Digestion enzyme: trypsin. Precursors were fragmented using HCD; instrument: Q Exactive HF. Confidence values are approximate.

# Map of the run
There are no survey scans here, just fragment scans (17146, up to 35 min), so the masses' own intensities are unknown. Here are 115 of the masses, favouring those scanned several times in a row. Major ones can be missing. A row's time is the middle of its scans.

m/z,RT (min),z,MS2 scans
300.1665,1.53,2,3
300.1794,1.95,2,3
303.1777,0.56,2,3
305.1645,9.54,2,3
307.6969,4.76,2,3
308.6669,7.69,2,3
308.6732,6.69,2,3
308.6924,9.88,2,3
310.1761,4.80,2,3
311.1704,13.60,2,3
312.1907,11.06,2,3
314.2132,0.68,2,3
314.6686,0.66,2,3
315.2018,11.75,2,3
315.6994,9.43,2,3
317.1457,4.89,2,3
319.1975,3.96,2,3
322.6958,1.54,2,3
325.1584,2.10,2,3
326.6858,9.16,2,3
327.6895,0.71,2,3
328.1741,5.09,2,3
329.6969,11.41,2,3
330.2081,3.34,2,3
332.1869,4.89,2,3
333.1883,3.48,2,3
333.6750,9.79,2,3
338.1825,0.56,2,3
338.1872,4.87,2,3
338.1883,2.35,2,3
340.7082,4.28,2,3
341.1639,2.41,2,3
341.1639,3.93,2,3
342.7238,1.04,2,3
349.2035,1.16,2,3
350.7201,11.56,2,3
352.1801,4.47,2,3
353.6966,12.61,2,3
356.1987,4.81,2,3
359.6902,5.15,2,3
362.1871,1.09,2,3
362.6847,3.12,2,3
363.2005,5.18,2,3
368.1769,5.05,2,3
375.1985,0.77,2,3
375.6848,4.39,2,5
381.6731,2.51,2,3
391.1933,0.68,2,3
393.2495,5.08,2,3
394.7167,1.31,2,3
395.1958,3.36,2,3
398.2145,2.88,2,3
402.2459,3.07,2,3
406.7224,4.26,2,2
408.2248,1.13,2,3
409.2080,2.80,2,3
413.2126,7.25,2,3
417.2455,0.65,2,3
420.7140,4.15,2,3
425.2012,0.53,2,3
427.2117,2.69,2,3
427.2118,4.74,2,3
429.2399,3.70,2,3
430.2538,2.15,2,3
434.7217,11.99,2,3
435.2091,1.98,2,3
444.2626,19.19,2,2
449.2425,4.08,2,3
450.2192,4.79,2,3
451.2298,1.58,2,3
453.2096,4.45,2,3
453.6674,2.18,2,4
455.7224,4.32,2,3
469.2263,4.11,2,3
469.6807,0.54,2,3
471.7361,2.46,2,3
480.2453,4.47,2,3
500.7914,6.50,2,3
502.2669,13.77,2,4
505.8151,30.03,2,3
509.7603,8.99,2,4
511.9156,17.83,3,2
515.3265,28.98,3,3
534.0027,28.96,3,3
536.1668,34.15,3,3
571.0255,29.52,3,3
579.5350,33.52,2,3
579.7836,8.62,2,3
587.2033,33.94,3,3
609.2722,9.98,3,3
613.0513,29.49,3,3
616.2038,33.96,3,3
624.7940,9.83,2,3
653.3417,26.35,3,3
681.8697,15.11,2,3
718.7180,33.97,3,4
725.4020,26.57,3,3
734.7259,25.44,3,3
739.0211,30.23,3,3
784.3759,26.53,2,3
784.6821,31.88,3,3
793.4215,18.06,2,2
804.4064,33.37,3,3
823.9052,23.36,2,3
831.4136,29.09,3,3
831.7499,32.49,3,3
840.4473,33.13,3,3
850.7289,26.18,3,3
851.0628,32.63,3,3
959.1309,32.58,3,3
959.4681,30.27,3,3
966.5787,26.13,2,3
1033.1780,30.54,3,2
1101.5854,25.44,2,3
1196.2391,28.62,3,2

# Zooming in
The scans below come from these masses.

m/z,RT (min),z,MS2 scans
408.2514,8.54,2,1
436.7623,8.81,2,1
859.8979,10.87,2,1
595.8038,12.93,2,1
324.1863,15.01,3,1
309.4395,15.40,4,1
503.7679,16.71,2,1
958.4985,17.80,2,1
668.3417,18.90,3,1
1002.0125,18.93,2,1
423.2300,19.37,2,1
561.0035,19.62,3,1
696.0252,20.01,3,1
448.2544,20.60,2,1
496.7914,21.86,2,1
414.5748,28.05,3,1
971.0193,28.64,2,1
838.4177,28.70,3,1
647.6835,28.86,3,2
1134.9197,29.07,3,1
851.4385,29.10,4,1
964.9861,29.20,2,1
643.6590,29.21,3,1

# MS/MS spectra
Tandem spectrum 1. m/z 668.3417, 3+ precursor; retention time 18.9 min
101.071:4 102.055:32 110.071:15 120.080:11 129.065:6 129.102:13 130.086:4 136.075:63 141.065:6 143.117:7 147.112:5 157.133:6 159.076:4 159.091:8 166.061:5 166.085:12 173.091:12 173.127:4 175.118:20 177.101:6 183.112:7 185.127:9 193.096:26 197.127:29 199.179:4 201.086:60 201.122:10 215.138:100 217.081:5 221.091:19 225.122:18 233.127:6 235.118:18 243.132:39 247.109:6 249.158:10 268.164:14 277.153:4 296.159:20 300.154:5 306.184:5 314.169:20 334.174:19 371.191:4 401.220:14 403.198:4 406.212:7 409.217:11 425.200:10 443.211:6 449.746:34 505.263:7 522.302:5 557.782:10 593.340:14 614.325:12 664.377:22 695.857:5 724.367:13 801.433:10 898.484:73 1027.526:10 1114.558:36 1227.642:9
Ions assigned:
ion	m/z
y1	175.12
y3	409.22
y4	522.30
y5	593.34
y6	664.38
y7	801.43
y7(2+)	401.22
y8	898.48
y8(2+)	449.75
y9	1027.53
y10	1114.56
y10(2+)	557.78
y11	1227.64
y11(2+)	614.33
y12(2+)	695.86
y13(2+)	724.37
b2	243.13
b3	314.17
b4	443.21
y9-18(2+)	505.26
b2-18	225.12
b3-18	296.16
b4-18	425.20
a1	102.06
a2	215.14
internal-LA-28	157.13
internal-AE-28	173.09
internal-IS-28	173.13
internal-IS-18	183.11
internal-LA	185.13
internal-GY-28	193.10
internal-AE	201.09
internal-IS	201.12
internal-SE	217.08
internal-GY	221.09
internal-PH	235.12
internal-YI-28	249.16
internal-YI	277.15
internal-ELG	300.15
internal-LGY	334.17
internal-AELG	371.19
Imm-H	110.07
Imm-Y	136.08
Candidate: ELAELGYISEPHAAIAYR (confidence 0.99)

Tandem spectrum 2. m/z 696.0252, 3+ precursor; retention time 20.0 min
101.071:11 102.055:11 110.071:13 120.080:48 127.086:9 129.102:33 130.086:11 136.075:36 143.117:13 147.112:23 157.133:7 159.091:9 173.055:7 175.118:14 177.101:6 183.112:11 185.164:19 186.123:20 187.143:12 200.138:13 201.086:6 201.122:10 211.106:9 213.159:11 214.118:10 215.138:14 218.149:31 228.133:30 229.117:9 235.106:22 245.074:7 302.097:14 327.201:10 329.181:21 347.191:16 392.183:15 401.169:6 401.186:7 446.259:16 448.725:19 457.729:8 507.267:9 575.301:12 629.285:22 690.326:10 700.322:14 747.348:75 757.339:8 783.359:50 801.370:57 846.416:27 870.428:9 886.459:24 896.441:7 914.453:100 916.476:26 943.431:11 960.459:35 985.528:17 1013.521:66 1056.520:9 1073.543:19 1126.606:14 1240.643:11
Ions assigned:
ion	m/z
y1	147.11
y2	218.15
y3	347.19
y4	446.26
y5	575.30
y6	690.33
y7	747.35
y8	846.42
y9	960.46
y10	1073.54
b5	629.29
b6	700.32
b7	801.37
b7(2+)	401.19
b8	914.45
b8(2+)	457.73
b9	1013.52
b9(2+)	507.27
b10	1126.61
b11	1240.64
y1-18	129.10
y1-17	130.09
y2-18	200.14
y2-17	201.12
y3-18	329.18
y9-17	943.43
y10-17	1056.52
b7-18	783.36
b7-18(2+)	392.18
b8-18	896.44
b8-18(2+)	448.73
a8	886.46
a9	985.53
internal-GD	173.06
internal-LV-28	185.16
internal-NV-28	186.12
internal-TL-28	187.14
internal-EA	201.09
internal-EV-18	211.11
internal-LV	213.16
internal-NV	214.12
internal-TL	215.14
internal-LN	228.13
internal-EV	229.12
internal-ED	245.07
internal-GDE	302.10
internal-VLN	327.20
Imm-E	102.06
Candidate: DRIEDATLVLNVGDEVEAK (confidence 0.98)

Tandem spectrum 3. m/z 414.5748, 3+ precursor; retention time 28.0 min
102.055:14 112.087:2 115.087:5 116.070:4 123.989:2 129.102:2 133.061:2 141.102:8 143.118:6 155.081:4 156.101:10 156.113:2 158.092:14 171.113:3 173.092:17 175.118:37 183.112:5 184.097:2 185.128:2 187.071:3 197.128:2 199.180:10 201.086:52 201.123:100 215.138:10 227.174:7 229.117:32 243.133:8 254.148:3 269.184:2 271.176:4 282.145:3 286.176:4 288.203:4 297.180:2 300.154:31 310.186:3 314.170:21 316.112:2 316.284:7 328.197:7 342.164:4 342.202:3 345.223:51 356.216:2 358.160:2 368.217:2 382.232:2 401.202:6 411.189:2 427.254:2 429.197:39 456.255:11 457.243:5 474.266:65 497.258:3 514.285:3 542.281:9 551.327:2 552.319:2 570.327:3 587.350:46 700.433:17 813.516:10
Ions assigned:
ion	m/z
y1	175.12
y2	288.20
y3	345.22
y4	474.27
y5	587.35
y6	700.43
y7	813.52
b2	229.12
b3	300.15
b4	429.20
b5	542.28
y1-17	158.09
y2-17	271.18
y3-17	328.20
y4-18	456.26
y4-17	457.24
y5-17	570.33
b3-18	282.15
b4-18	411.19
a2	201.12
a4	401.20
a5	514.29
internal-GL-28	143.12
internal-GL	171.11
internal-AE-28	173.09
internal-IA	185.13
internal-EG	187.07
internal-IL-28	199.18
internal-AE	201.09
internal-EI-28	215.14
internal-IL	227.17
internal-EI	243.13
internal-IAE	314.17
internal-EIL	356.22
internal-IAEI	427.25
Imm-E	102.06
Imm-R-17	112.09
Candidate: DIAEILLEGLR (confidence 0.99)

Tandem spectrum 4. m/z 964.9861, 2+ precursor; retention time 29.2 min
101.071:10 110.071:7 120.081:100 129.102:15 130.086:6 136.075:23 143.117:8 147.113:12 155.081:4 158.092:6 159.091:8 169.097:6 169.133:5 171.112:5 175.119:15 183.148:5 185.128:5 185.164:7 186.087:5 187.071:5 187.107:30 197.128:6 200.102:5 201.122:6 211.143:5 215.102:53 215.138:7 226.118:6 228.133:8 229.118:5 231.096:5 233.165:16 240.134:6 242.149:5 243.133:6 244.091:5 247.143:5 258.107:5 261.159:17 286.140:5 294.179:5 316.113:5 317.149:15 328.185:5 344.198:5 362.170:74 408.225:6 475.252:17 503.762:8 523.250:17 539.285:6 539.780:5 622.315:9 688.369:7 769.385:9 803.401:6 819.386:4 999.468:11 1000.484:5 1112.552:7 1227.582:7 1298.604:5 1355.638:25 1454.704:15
Ions assigned:
ion	m/z
y1	147.11
y2	294.18
y3	408.23
y4	523.25
y5	622.32
y6	769.39
y8	999.47
y9	1112.55
y10	1227.58
y11	1298.60
y12	1355.64
y13	1454.70
b2	215.10
b3	362.17
b4	475.25
y1-18	129.10
y1-17	130.09
a2	187.11
internal-AD	187.07
internal-IT-18	197.13
internal-DI-28	201.12
internal-IT	215.14
internal-VGA	228.13
internal-DI	229.12
internal-TE	231.10
internal-FI-28	233.17
internal-GAD	244.09
internal-VF	247.14
internal-FI	261.16
Imm-F	120.08
Candidate: DVFIVGADITEFVDNFK (confidence 0.99)

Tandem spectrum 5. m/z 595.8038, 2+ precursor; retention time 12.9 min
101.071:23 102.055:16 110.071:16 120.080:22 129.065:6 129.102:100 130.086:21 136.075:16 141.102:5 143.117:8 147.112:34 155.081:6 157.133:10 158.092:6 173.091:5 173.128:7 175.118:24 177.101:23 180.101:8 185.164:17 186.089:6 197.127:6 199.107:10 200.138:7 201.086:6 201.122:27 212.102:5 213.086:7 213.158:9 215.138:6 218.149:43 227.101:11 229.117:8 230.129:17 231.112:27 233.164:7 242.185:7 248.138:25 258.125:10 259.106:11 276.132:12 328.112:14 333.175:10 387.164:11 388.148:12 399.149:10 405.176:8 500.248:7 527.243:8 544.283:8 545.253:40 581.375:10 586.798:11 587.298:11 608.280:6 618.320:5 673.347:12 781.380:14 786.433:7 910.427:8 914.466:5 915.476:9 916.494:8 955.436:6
Ions assigned:
ion	m/z
y1	147.11
y2	218.15
y3	333.18
y5	545.25
y6	673.35
y7	786.43
y8	915.48
b2	276.13
b3	405.18
y1-18	129.10
y1-17	130.09
y2-18	200.14
y2-17	201.12
y5-18	527.24
b2-18	258.13
b2-17	259.11
b3-18	387.16
b3-17	388.15
b4-18	500.25
a1	101.07
a2	248.14
precursor-18(2+)	586.80
internal-PD	213.09
internal-LK	242.19
internal-PDD	328.11
internal-PDDA	399.15
Imm-E	102.06
Imm-F	120.08
precursor-18(2+) iso1	587.30
Candidate: QFELKPDDAK (confidence 0.99)

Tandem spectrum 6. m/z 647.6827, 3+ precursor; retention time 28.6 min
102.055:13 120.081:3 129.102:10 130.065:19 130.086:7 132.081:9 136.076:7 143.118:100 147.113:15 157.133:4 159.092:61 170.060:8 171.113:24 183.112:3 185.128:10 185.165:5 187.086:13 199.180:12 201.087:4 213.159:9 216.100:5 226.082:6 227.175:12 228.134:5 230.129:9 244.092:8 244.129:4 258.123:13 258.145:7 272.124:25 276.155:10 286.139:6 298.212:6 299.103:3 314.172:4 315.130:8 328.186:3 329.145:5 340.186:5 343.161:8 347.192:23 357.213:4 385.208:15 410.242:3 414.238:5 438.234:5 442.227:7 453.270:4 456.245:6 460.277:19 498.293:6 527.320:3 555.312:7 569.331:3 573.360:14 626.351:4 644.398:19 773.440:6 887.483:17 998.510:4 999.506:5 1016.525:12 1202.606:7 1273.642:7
Ions assigned:
ion	m/z
y1	147.11
y2	276.16
y3	347.19
y4	460.28
y5	573.36
y6	644.40
y7	773.44
y8	887.48
y9	1016.53
y10	1202.61
y11	1273.64
b2	171.11
b3	228.13
b4	343.16
b5	442.23
b6	555.31
y1-18	129.10
y1-17	130.09
y2-18	258.15
y9-18	998.51
y9-17	999.51
a2	143.12
a6	527.32
internal-IA-28	157.13
internal-IA	185.13
internal-VL-28	185.17
internal-LI-28	199.18
internal-EA	201.09
internal-VL	213.16
internal-EN-28	216.10
internal-EN-18	226.08
internal-LI	227.18
internal-AW-28	230.13
internal-EN	244.09
internal-AW	258.12
internal-GDV	272.12
internal-IGD	286.14
internal-LIA	298.21
internal-EAL	314.17
internal-NEA	315.13
internal-DVL	328.19
internal-IGDV	385.21
Imm-E	102.06
Imm-W	159.09
Candidate: GIGDVLIAWENEALLAEK (confidence 0.99)

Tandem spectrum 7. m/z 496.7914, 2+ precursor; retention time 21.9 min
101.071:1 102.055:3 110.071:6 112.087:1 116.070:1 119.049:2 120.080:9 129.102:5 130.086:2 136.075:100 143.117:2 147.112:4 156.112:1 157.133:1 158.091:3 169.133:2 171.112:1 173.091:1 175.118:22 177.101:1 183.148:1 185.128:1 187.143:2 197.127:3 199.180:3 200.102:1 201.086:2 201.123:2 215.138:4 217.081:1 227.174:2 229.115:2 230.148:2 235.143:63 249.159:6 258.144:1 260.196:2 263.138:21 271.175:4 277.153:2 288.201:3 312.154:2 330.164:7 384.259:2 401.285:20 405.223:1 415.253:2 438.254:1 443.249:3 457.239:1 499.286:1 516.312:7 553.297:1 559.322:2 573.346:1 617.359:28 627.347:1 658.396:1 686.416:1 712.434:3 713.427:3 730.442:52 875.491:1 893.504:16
Ions assigned:
ion	m/z
y1	175.12
y2	288.20
y3	401.29
y4	516.31
y5	617.36
y6	730.44
y7	893.50
b2	263.14
y1-17	158.09
y2-17	271.18
y3-17	384.26
y4-17	499.29
y6-18	712.43
y7-18	875.49
y7-18(2+)	438.25
a2	235.14
internal-LT-28	187.14
internal-LT-18	197.13
internal-LL-28	199.18
internal-DL-28	201.12
internal-LT	215.14
internal-TD	217.08
internal-LL	227.17
internal-DL	229.12
internal-YL-28	249.16
internal-YL	277.15
internal-LTD-18	312.15
internal-LTD	330.16
internal-LTDL	443.25
Imm-R-17	112.09
Imm-Y	136.08
Candidate: VYLTDLLR (confidence 0.98)

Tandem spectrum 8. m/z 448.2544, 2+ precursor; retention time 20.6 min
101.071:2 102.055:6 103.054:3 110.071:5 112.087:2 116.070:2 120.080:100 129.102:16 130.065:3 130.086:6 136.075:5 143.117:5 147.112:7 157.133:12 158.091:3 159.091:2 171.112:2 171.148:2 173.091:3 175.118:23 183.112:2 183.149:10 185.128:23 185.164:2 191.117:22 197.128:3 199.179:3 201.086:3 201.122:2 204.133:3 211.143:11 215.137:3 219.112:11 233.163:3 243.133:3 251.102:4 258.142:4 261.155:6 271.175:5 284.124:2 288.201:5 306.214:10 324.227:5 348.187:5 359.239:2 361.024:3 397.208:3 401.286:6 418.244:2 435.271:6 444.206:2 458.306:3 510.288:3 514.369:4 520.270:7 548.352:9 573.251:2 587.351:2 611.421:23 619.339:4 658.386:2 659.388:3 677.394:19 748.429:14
Ions assigned:
ion	m/z
y1	175.12
y2	288.20
y3	435.27
y4	548.35
y5	677.39
y6	748.43
b2	219.11
y1-17	158.09
y2-17	271.18
y3-17	418.24
y5-18	659.39
a2	191.12
internal-AE-28	173.09
internal-AE	201.09
internal-EL-28	215.14
internal-EL	243.13
Imm-E	102.06
Imm-R-17	112.09
Imm-F	120.08
Candidate: FAELFLR (confidence 0.99)

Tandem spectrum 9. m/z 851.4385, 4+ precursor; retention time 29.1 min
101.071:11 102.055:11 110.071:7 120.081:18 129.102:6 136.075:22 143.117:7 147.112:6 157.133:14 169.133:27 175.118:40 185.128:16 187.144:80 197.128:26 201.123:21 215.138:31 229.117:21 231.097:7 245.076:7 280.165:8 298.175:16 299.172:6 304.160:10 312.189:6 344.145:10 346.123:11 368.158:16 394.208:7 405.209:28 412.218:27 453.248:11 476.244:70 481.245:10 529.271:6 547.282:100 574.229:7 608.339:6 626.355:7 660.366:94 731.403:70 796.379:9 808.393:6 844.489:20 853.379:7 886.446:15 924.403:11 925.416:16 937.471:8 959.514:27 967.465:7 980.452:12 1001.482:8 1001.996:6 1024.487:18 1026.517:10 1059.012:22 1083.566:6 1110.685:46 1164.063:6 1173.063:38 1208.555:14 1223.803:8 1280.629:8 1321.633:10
Ions assigned:
ion	m/z
y1	175.12
y2	304.16
y3	405.21
y4	476.24
y5	547.28
y6	660.37
y7	731.40
y8	844.49
y9	959.51
y20(2+)	1026.52
b2	215.14
b3	312.19
b6	626.36
y5-18	529.27
b2-18	197.13
b6-18	608.34
a2	187.14
internal-LA-28	157.13
internal-LA	185.13
internal-VT	201.12
internal-EV	229.12
internal-TE	231.10
internal-DE	245.08
internal-PVT-18	280.17
internal-PVT	298.18
internal-IGQ	299.17
internal-DEV	344.15
internal-TDE	346.12
internal-PVTN	412.22
Imm-Q	101.07
Imm-E	102.06
Imm-H	110.07
Candidate: TLPVTNPATDEVIGQVAHAATEDLDLALAATER (confidence 0.75); TLPVSNPATDEIIGQVAHAATEDLDLALAATER (confidence 0.15)
More than one sequence is compatible with the scan.

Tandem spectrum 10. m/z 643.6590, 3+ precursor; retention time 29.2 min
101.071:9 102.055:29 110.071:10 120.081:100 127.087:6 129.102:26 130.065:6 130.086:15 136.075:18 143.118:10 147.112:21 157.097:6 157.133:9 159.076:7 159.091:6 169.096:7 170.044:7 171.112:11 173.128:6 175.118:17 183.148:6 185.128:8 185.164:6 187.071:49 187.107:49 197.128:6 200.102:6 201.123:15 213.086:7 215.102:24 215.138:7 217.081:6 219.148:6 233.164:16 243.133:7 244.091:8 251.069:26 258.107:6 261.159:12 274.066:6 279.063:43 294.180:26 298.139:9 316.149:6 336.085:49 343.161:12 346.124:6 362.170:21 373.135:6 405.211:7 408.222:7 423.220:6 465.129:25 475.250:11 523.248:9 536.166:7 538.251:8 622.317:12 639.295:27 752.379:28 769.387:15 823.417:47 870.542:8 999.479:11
Same neutral mass as scan 4, in a different charge state and at about the same time. The peaks in common include scan 4's b4, y1, y2, y3, y4, y5, y6 and y8.
Ions assigned:
ion	m/z
y1	147.11
y2	294.18
y3	408.22
y4	523.25
y5	622.32
y6	769.39
y8	999.48
b2	215.10
b3	362.17
b4	475.25
y1-18	129.10
y1-17	130.09
a2	187.11
internal-GAD	244.09
internal-VGAD	343.16
Imm-E	102.06
Imm-F	120.08
Candidate: DVFIVGADITEFVDNFK (confidence 0.99)

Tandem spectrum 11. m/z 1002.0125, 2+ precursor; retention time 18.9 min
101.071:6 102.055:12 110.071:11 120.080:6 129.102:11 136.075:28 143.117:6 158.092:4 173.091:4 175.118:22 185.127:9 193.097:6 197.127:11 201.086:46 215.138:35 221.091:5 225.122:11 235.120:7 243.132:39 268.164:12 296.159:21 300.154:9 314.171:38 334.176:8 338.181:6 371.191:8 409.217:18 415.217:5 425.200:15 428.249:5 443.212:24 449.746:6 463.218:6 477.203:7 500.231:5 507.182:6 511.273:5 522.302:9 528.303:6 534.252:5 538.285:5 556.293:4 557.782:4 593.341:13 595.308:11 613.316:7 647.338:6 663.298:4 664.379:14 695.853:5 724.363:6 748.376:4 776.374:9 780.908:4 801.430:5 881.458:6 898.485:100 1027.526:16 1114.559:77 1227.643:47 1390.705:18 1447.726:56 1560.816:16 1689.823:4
The same neutral mass as scan 1, at another charge and at about the same time. Recurring here: scan 1's y7, y8, y9, y10, y10(2+), y11, y12(2+) and y13(2+).
Ions assigned:
ion	m/z
y1	175.12
y2	338.18
y3	409.22
y4	522.30
y5	593.34
y6	664.38
y7	801.43
y8	898.49
y9	1027.53
y10	1114.56
y10(2+)	557.78
y11	1227.64
y12	1390.71
y12(2+)	695.85
y13	1447.73
y13(2+)	724.36
y14	1560.82
y14(2+)	780.91
b2	243.13
b3	314.17
b4	443.21
b5	556.29
b6	613.32
b7	776.37
y1-17	158.09
y8-17	881.46
b2-18	225.12
b3-18	296.16
b4-18	425.20
b5-18	538.29
b6-18	595.31
a1	102.06
a2	215.14
a4	415.22
a5	528.30
internal-AE-28	173.09
internal-LA	185.13
internal-GY-28	193.10
internal-AE	201.09
internal-GY	221.09
internal-PH	235.12
internal-ELG	300.15
internal-LGY	334.18
internal-AELG	371.19
internal-ELGY	463.22
Imm-H	110.07
Imm-Y	136.08
Candidate: ELAELGYISEPHAAIAYR (confidence 0.99)

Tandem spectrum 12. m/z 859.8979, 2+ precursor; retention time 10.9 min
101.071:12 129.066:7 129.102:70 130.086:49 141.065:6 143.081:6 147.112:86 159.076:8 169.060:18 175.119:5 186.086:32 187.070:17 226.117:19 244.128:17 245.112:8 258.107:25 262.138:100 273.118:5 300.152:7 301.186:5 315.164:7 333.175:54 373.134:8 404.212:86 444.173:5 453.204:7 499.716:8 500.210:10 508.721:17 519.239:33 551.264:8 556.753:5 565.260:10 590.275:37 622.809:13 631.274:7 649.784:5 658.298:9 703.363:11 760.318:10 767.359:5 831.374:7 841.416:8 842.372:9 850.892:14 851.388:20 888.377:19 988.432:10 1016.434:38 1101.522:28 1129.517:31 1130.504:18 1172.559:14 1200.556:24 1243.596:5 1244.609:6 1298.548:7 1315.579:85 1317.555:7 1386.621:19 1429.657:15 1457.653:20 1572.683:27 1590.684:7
Ions assigned:
ion	m/z
y1	147.11
y2	262.14
y3	333.18
y4	404.21
y5	519.24
y6	590.28
y7	703.36
y11	1244.61
y11(2+)	622.81
y14(2+)	767.36
b2	186.09
b3	273.12
b6	631.27
b7	760.32
b8	888.38
b9	1016.43
b9(2+)	508.72
b10	1129.52
b10(2+)	565.26
b11	1200.56
b12	1315.58
b12(2+)	658.30
b13	1386.62
b14	1457.65
b15	1572.68
y1-18	129.10
y1-17	130.09
y2-18	244.13
y2-17	245.11
y3-18	315.16
y13-17	1429.66
b2-17	169.06
b9-18(2+)	499.72
b9-17(2+)	500.21
b10-17(2+)	556.75
b12-17	1298.55
b12-17(2+)	649.78
a9	988.43
a10	1101.52
a11	1172.56
precursor-18(2+)	850.89
precursor-17(2+)	851.39
internal-AA	143.08
internal-AD-28	159.08
internal-AD	187.07
internal-EQ	258.11
internal-IAD	300.15
internal-DAAD	373.13
Imm-Q	101.07
Candidate: GQSSDREQQIADAADK (confidence 0.99)

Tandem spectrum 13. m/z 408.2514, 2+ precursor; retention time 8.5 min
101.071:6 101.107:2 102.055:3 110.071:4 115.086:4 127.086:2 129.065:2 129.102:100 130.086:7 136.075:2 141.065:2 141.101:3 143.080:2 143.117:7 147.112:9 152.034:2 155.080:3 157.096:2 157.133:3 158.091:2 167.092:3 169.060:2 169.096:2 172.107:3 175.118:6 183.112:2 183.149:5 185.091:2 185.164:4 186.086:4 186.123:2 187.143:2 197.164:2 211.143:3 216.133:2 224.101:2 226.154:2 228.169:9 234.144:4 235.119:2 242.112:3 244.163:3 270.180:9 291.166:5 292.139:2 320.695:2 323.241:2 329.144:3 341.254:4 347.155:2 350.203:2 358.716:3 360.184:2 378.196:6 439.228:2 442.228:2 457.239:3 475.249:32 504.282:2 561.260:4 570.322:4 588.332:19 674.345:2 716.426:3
Ions assigned:
ion	m/z
y1	147.11
y2	234.14
y3	291.17
y4	378.20
y5	475.25
y6	588.33
y7	716.43
y7(2+)	358.72
b2	228.17
b3	341.25
y1-18	129.10
y1-17	130.09
y2-18	216.13
y4-18	360.18
y5-18	457.24
y6-18	570.32
y7-17(2+)	350.20
b2-17	211.14
b3-18	323.24
internal-PSG-18	224.10
internal-PSG	242.11
internal-PSGS	329.14
Imm-K	101.11
Candidate: VKLPSGSK (confidence 0.99)

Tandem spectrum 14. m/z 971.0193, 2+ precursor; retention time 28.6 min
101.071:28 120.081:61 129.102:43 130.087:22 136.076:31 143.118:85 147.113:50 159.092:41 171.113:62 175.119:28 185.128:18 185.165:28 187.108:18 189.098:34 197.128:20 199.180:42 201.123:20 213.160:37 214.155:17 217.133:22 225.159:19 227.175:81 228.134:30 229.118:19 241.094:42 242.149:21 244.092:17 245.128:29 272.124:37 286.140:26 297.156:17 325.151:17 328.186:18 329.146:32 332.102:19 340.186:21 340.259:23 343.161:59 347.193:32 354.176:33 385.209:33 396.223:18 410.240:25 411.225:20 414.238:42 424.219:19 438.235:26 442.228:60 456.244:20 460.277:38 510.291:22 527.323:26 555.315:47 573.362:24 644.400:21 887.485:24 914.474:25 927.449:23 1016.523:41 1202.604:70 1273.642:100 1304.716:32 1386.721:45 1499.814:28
Same neutral mass as scan 6, in a different charge state and at about the same time. Shared peaks include that scan's y3, y4, y5, y6, y8, y9, y10 and y11.
Ions assigned:
ion	m/z
y1	147.11
y3	347.19
y4	460.28
y5	573.36
y6	644.40
y8	887.49
y9	1016.52
y10	1202.60
y11	1273.64
y12	1386.72
y13	1499.81
b2	171.11
b3	228.13
b4	343.16
b5	442.23
b6	555.32
y1-18	129.10
y1-17	130.09
b4-18	325.15
b5-18	424.22
a2	143.12
a6	527.32
internal-IA	185.13
internal-VL-28	185.17
internal-LI-28	199.18
internal-VL	213.16
internal-LI	227.18
internal-EN	244.09
internal-GDV	272.12
internal-IGD	286.14
internal-DVL	328.19
internal-IGDV	385.21
Imm-W	159.09
Candidate: GIGDVLIAWENEALLAEK (confidence 0.99)

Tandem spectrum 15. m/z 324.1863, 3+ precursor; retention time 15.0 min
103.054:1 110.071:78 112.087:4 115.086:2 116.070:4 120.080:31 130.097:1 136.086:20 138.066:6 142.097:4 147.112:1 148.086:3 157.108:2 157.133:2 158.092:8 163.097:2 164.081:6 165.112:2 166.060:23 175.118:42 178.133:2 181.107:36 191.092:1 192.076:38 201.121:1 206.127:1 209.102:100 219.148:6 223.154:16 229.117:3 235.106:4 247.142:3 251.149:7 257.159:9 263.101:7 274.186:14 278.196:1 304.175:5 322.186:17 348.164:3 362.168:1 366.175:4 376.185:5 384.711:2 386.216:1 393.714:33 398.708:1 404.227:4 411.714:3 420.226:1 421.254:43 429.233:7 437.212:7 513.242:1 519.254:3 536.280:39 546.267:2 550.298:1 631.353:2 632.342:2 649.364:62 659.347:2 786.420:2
Ions assigned:
ion	m/z
y1	175.12
y2	274.19
y3	421.25
y4	536.28
y5	649.36
y6	786.42
y6(2+)	393.71
y7(2+)	429.23
b3	322.19
b5	550.30
y1-18	157.11
y1-17	158.09
y2-17	257.16
y3-17	404.23
y4-17	519.25
y5-18	631.35
y5-17	632.34
y6-18(2+)	384.71
y7-18(2+)	420.23
b3-18	304.18
a2	157.13
internal-AH-28	181.11
internal-ID-28	201.12
internal-AH	209.10
internal-FV-28	219.15
internal-HI-28	223.15
internal-ID	229.12
internal-DF-28	235.11
internal-FV	247.14
internal-HI	251.15
internal-DF	263.10
internal-DFV	362.17
internal-HID	366.18
internal-IDF	376.19
internal-AHID	437.21
internal-HIDF	513.24
Imm-H	110.07
Imm-R-17	112.09
Imm-F	120.08
Candidate: LAHIDFVR (confidence 0.99)

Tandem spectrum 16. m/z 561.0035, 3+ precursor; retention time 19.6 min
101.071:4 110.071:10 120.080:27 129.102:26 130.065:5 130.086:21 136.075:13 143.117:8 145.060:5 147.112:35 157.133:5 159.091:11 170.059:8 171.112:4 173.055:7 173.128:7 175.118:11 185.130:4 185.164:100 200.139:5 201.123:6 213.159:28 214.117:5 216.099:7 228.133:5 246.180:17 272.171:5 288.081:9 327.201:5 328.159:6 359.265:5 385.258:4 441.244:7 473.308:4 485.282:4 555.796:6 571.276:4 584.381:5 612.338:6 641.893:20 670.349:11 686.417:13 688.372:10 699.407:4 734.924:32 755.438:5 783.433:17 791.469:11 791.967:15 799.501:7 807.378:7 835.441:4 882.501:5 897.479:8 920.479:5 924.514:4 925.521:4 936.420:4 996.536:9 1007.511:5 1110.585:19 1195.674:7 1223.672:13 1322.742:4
Ions assigned:
ion	m/z
y1	147.11
y2	246.18
y3	359.27
y4	473.31
y7	686.42
y8	799.50
y11(2+)	584.38
y12(2+)	641.89
y13(2+)	699.41
y14(2+)	734.92
y15(2+)	791.47
b2	213.16
b6	670.35
b7	783.43
b8	882.50
b13	1322.74
y1-18	129.10
y1-17	130.09
a2	185.16
a7	755.44
internal-IG-28	143.12
internal-LA-28	157.13
internal-IG	171.11
internal-LA	185.13
internal-NL-28	200.14
internal-VN	214.12
internal-NL	228.13
internal-VNL	327.20
internal-GGVN	328.16
y15(2+) iso1	791.97
Candidate: VLADDRLVIGGVNLVK (confidence 0.99)

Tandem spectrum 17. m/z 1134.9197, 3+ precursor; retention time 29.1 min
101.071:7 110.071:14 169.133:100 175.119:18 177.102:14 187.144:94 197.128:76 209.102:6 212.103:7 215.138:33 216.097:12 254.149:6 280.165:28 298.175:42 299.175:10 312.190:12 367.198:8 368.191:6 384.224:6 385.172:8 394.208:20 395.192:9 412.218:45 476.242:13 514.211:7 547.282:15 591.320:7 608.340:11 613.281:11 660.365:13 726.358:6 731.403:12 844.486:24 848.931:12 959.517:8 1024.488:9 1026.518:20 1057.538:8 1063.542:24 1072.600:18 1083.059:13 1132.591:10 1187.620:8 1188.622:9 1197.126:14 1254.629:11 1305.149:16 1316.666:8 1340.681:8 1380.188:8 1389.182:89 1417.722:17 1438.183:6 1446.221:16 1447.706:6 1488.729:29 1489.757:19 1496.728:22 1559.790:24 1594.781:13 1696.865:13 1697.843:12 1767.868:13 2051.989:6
Ions assigned:
ion	m/z
y1	175.12
y4	476.24
y5	547.28
y6	660.37
y7	731.40
y8	844.49
y9	959.52
y10	1072.60
y11	1187.62
y12	1316.67
y13	1417.72
y14	1488.73
y15	1559.79
y16	1696.87
y16(2+)	848.93
y17	1767.87
y20(2+)	1026.52
y21(2+)	1083.06
y22(2+)	1132.59
y23(2+)	1197.13
y24(2+)	1254.63
y25(2+)	1305.15
y26(2+)	1340.68
y27(2+)	1389.18
y28(2+)	1446.22
y29(2+)	1496.73
y31(2+)	1594.78
y31(3+)	1063.54
b2	215.14
b3	312.19
y27-18(2+)	1380.19
b2-18	197.13
b6-18	608.34
a2	187.14
internal-AH	209.10
internal-NP	212.10
internal-TN	216.10
internal-PVT-18	280.17
internal-PVT	298.18
internal-PATD	385.17
internal-PVTN	412.22
internal-PATDE	514.21
internal-PATDEV	613.28
Imm-Q	101.07
Imm-H	110.07
y11 iso1	1188.62
Candidate: TLPVTNPATDEVIGQVAHAATEDLDLALAATER (confidence 0.99)

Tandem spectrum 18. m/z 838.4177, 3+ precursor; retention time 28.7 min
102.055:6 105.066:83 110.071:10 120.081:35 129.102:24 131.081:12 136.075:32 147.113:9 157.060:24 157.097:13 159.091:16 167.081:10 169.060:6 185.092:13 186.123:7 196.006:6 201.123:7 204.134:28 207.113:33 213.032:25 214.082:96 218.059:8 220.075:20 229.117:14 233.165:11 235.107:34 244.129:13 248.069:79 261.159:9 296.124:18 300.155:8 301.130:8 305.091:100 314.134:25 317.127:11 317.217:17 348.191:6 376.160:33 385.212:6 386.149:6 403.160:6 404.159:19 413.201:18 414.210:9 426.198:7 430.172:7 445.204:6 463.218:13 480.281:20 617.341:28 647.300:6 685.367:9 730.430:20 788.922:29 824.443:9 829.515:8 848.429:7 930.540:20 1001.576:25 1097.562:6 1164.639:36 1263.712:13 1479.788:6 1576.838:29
Ions assigned:
ion	m/z
y1	147.11
y2	204.13
y3	317.22
y4	480.28
y5	617.34
y6	730.43
y8	930.54
y9	1001.58
y10	1164.64
y11	1263.71
y13	1479.79
y14	1576.84
y14(2+)	788.92
y15(2+)	824.44
b2	248.07
b3	305.09
b4	404.16
y1-18	129.10
y2-18	186.12
b4-18	386.15
a2	220.08
internal-GV	157.10
internal-PS-18	167.08
internal-PS	185.09
internal-TV	201.12
internal-SF-28	207.11
internal-C[Carbamidomethyl]G	218.06
internal-LD	229.12
internal-FL-28	233.17
internal-SF	235.11
internal-GVS	244.13
internal-FL	261.16
internal-PSE-18	296.12
internal-LDA	300.16
internal-HY	301.13
internal-PSE	314.13
internal-C[Carbamidomethyl]GV	317.13
internal-SFL	348.19
internal-PSEV	413.20
internal-SFLD	463.22
internal-PSEVYA	647.30
Imm-E	102.06
Imm-H	110.07
Imm-F	120.08
Imm-Y	136.08
Candidate: SC[Carbamidomethyl]GVSFLDAPSEVYATVLHYLGK (confidence 0.99)

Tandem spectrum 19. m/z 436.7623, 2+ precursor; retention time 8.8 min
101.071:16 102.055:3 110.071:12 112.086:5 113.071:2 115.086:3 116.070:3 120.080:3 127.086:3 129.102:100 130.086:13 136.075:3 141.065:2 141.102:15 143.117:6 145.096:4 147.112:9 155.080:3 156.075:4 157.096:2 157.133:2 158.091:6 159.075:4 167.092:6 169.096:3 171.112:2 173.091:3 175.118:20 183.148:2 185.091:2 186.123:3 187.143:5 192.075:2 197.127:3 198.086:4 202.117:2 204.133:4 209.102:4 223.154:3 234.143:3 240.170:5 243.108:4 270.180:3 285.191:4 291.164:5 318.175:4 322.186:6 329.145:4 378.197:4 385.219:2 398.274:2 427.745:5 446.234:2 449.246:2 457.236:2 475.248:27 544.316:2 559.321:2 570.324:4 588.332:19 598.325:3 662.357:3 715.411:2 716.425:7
Compared with scan 13, the neutral mass is about 57.02 Da heavier. Shared peaks include scan 13's y1, y2, y3, y4, y5, y6 and y7. Shifted by that mass: that scan's b2 to 285.19, b3 to 398.27.
Ions assigned:
ion	m/z
y1	147.11
y2	234.14
y3	291.16
y4	378.20
y5	475.25
y6	588.33
y7	716.43
b1	157.10
b2	285.19
b3	398.27
y1-17	130.09
y5-18	457.24
y6-18	570.32
a1	129.10
internal-PS	185.09
internal-PSGS	329.15
Candidate: [Carbamidomethyl]-VKLPSGSK (confidence 0.90)

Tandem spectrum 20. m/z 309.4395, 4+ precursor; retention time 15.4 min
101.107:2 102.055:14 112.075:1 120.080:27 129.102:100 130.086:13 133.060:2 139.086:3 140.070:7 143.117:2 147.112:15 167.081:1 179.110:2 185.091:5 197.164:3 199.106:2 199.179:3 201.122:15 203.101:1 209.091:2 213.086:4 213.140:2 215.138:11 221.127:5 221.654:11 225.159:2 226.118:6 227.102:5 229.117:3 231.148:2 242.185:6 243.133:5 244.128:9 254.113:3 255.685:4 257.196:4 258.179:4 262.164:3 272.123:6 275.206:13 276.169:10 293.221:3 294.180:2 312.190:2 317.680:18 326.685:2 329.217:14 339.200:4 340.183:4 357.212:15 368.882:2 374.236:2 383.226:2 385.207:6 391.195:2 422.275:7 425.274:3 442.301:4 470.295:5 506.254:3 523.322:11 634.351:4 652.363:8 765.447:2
Ions assigned:
ion	m/z
y1	147.11
y2	275.21
y3	422.28
y4	523.32
y4(2+)	262.16
y5	652.36
y5(2+)	326.69
y6	765.45
y6(2+)	383.23
b2	242.19
b3	357.21
b3(2+)	179.11
b4	470.30
y1-18	129.10
y1-17	130.09
y2-18	257.20
y2-17	258.18
y5-18	634.35
y5-18(2+)	317.68
b2-17	225.16
b3-18	339.20
b3-17	340.18
a3	329.22
a4	442.30
Imm-K	101.11
Imm-E	102.06
Imm-F	120.08
Candidate: LKDILETFKK (confidence 0.99)

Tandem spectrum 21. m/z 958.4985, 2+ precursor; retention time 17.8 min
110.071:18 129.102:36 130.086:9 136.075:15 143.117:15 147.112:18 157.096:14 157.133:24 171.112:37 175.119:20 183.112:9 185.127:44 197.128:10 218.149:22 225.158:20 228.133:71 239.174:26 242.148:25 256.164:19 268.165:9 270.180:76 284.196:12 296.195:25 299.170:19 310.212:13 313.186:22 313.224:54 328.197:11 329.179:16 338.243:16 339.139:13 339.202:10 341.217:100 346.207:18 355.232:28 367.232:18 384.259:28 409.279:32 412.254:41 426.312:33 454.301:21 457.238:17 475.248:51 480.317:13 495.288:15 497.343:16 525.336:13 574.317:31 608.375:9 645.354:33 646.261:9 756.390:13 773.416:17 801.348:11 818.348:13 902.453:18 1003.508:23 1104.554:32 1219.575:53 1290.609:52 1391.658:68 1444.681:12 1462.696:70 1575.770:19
Ions assigned:
ion	m/z
y1	147.11
y2	218.15
y3	346.21
y4	475.25
y5	574.32
y6	645.35
y7	773.42
y8	902.45
y9	1003.51
y10	1104.55
y11	1219.58
y12	1290.61
y13	1391.66
y14	1462.70
y15	1575.77
b2	171.11
b3	270.18
b4	341.22
b5	454.30
b6	525.34
y1-18	129.10
y1-17	130.09
y3-18	328.20
y3-17	329.18
y4-18	457.24
y7-17	756.39
y14-18	1444.68
b7-18	608.38
a2	143.12
a4	313.22
a6	497.34
internal-GV	157.10
internal-AL-28	157.13
internal-AL	185.13
internal-GVA	228.13
internal-ALA	256.16
internal-VAL	284.20
internal-QAV	299.17
internal-VALA	355.23
Candidate: LGVALATADTTEQAVEQAK (confidence 0.99)

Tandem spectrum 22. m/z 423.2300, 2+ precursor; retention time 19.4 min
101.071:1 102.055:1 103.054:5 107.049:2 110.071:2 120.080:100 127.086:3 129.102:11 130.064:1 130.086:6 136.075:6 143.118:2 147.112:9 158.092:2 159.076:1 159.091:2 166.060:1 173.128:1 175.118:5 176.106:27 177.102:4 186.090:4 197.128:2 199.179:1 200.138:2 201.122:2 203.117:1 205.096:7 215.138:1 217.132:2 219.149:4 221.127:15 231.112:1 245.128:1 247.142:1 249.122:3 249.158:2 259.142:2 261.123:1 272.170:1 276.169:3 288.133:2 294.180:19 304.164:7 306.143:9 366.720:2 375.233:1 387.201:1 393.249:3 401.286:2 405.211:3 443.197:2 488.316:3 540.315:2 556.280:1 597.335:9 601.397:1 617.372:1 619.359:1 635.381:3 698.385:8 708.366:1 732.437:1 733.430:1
Ions assigned:
ion	m/z
y1	147.11
y2	294.18
y3	393.25
y4	540.32
y5	597.34
y6	698.39
b2	249.12
b3	306.14
y1-18	129.10
y1-17	130.09
y2-18	276.17
b2-18	231.11
b3-18	288.13
a2	221.13
internal-TG	159.08
internal-GF-28	177.10
internal-GF	205.10
internal-FV-28	219.15
internal-FV	247.14
internal-GFV	304.16
internal-TGFV	405.21
Imm-F	120.08
Candidate: FTGFVFK (confidence 0.99)

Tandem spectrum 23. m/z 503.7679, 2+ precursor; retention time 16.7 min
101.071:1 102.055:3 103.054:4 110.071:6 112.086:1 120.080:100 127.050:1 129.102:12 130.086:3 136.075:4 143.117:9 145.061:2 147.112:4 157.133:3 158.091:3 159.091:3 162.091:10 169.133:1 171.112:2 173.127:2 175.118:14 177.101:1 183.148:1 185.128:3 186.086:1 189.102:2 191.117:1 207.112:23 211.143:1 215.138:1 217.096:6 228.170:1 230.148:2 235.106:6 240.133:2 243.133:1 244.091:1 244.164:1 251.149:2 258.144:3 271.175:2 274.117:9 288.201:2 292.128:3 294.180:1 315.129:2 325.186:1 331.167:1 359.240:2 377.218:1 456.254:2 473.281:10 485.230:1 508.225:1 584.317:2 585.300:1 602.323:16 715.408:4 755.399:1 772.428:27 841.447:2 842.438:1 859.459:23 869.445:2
Ions assigned:
ion	m/z
y1	175.12
y2	288.20
y3	359.24
y4	473.28
y5	602.32
y6	715.41
y7	772.43
y8	859.46
b2	235.11
b3	292.13
y1-17	158.09
y2-17	271.18
y4-17	456.25
y5-18	584.32
y5-17	585.30
y7-17	755.40
y8-18	841.45
y8-17	842.44
b2-18	217.10
b3-18	274.12
a2	207.11
internal-SG-18	127.05
internal-GL-28	143.12
internal-SG	145.06
internal-AL-28	157.13
internal-GL	171.11
internal-AL	185.13
internal-NA	186.09
internal-LE-28	215.14
internal-SGL-18	240.13
internal-LE	243.13
internal-EN	244.09
internal-SGL	258.14
internal-ENA	315.13
Imm-E	102.06
Imm-R-17	112.09
Imm-F	120.08
Candidate: FSGLENALR (confidence 0.99)

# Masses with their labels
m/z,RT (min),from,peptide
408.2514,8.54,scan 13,VKLPSGSK
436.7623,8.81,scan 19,[Carbamidomethyl]-VKLPSGSK
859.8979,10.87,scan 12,GQSSDREQQIADAADK
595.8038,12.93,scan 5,QFELKPDDAK
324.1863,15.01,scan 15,LAHIDFVR
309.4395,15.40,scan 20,LKDILETFKK
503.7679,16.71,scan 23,FSGLENALR
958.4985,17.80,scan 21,LGVALATADTTEQAVEQAK
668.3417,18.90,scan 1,ELAELGYISEPHAAIAYR
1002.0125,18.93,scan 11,ELAELGYISEPHAAIAYR
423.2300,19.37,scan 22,FTGFVFK
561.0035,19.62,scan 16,VLADDRLVIGGVNLVK
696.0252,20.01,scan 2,DRIEDATLVLNVGDEVEAK
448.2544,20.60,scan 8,FAELFLR
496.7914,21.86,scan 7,VYLTDLLR
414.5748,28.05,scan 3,DIAEILLEGLR
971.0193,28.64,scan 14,GIGDVLIAWENEALLAEK
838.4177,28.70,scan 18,SC[Carbamidomethyl]GVSFLDAPSEVYATVLHYLGK
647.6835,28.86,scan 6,GIGDVLIAWENEALLAEK
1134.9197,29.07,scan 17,TLPVTNPATDEVIGQVAHAATEDLDLALAATER
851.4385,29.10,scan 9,TLPVTNPATDEVIGQVAHAATEDLDLALAATER (uncertain)
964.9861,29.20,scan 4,DVFIVGADITEFVDNFK
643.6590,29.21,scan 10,DVFIVGADITEFVDNFK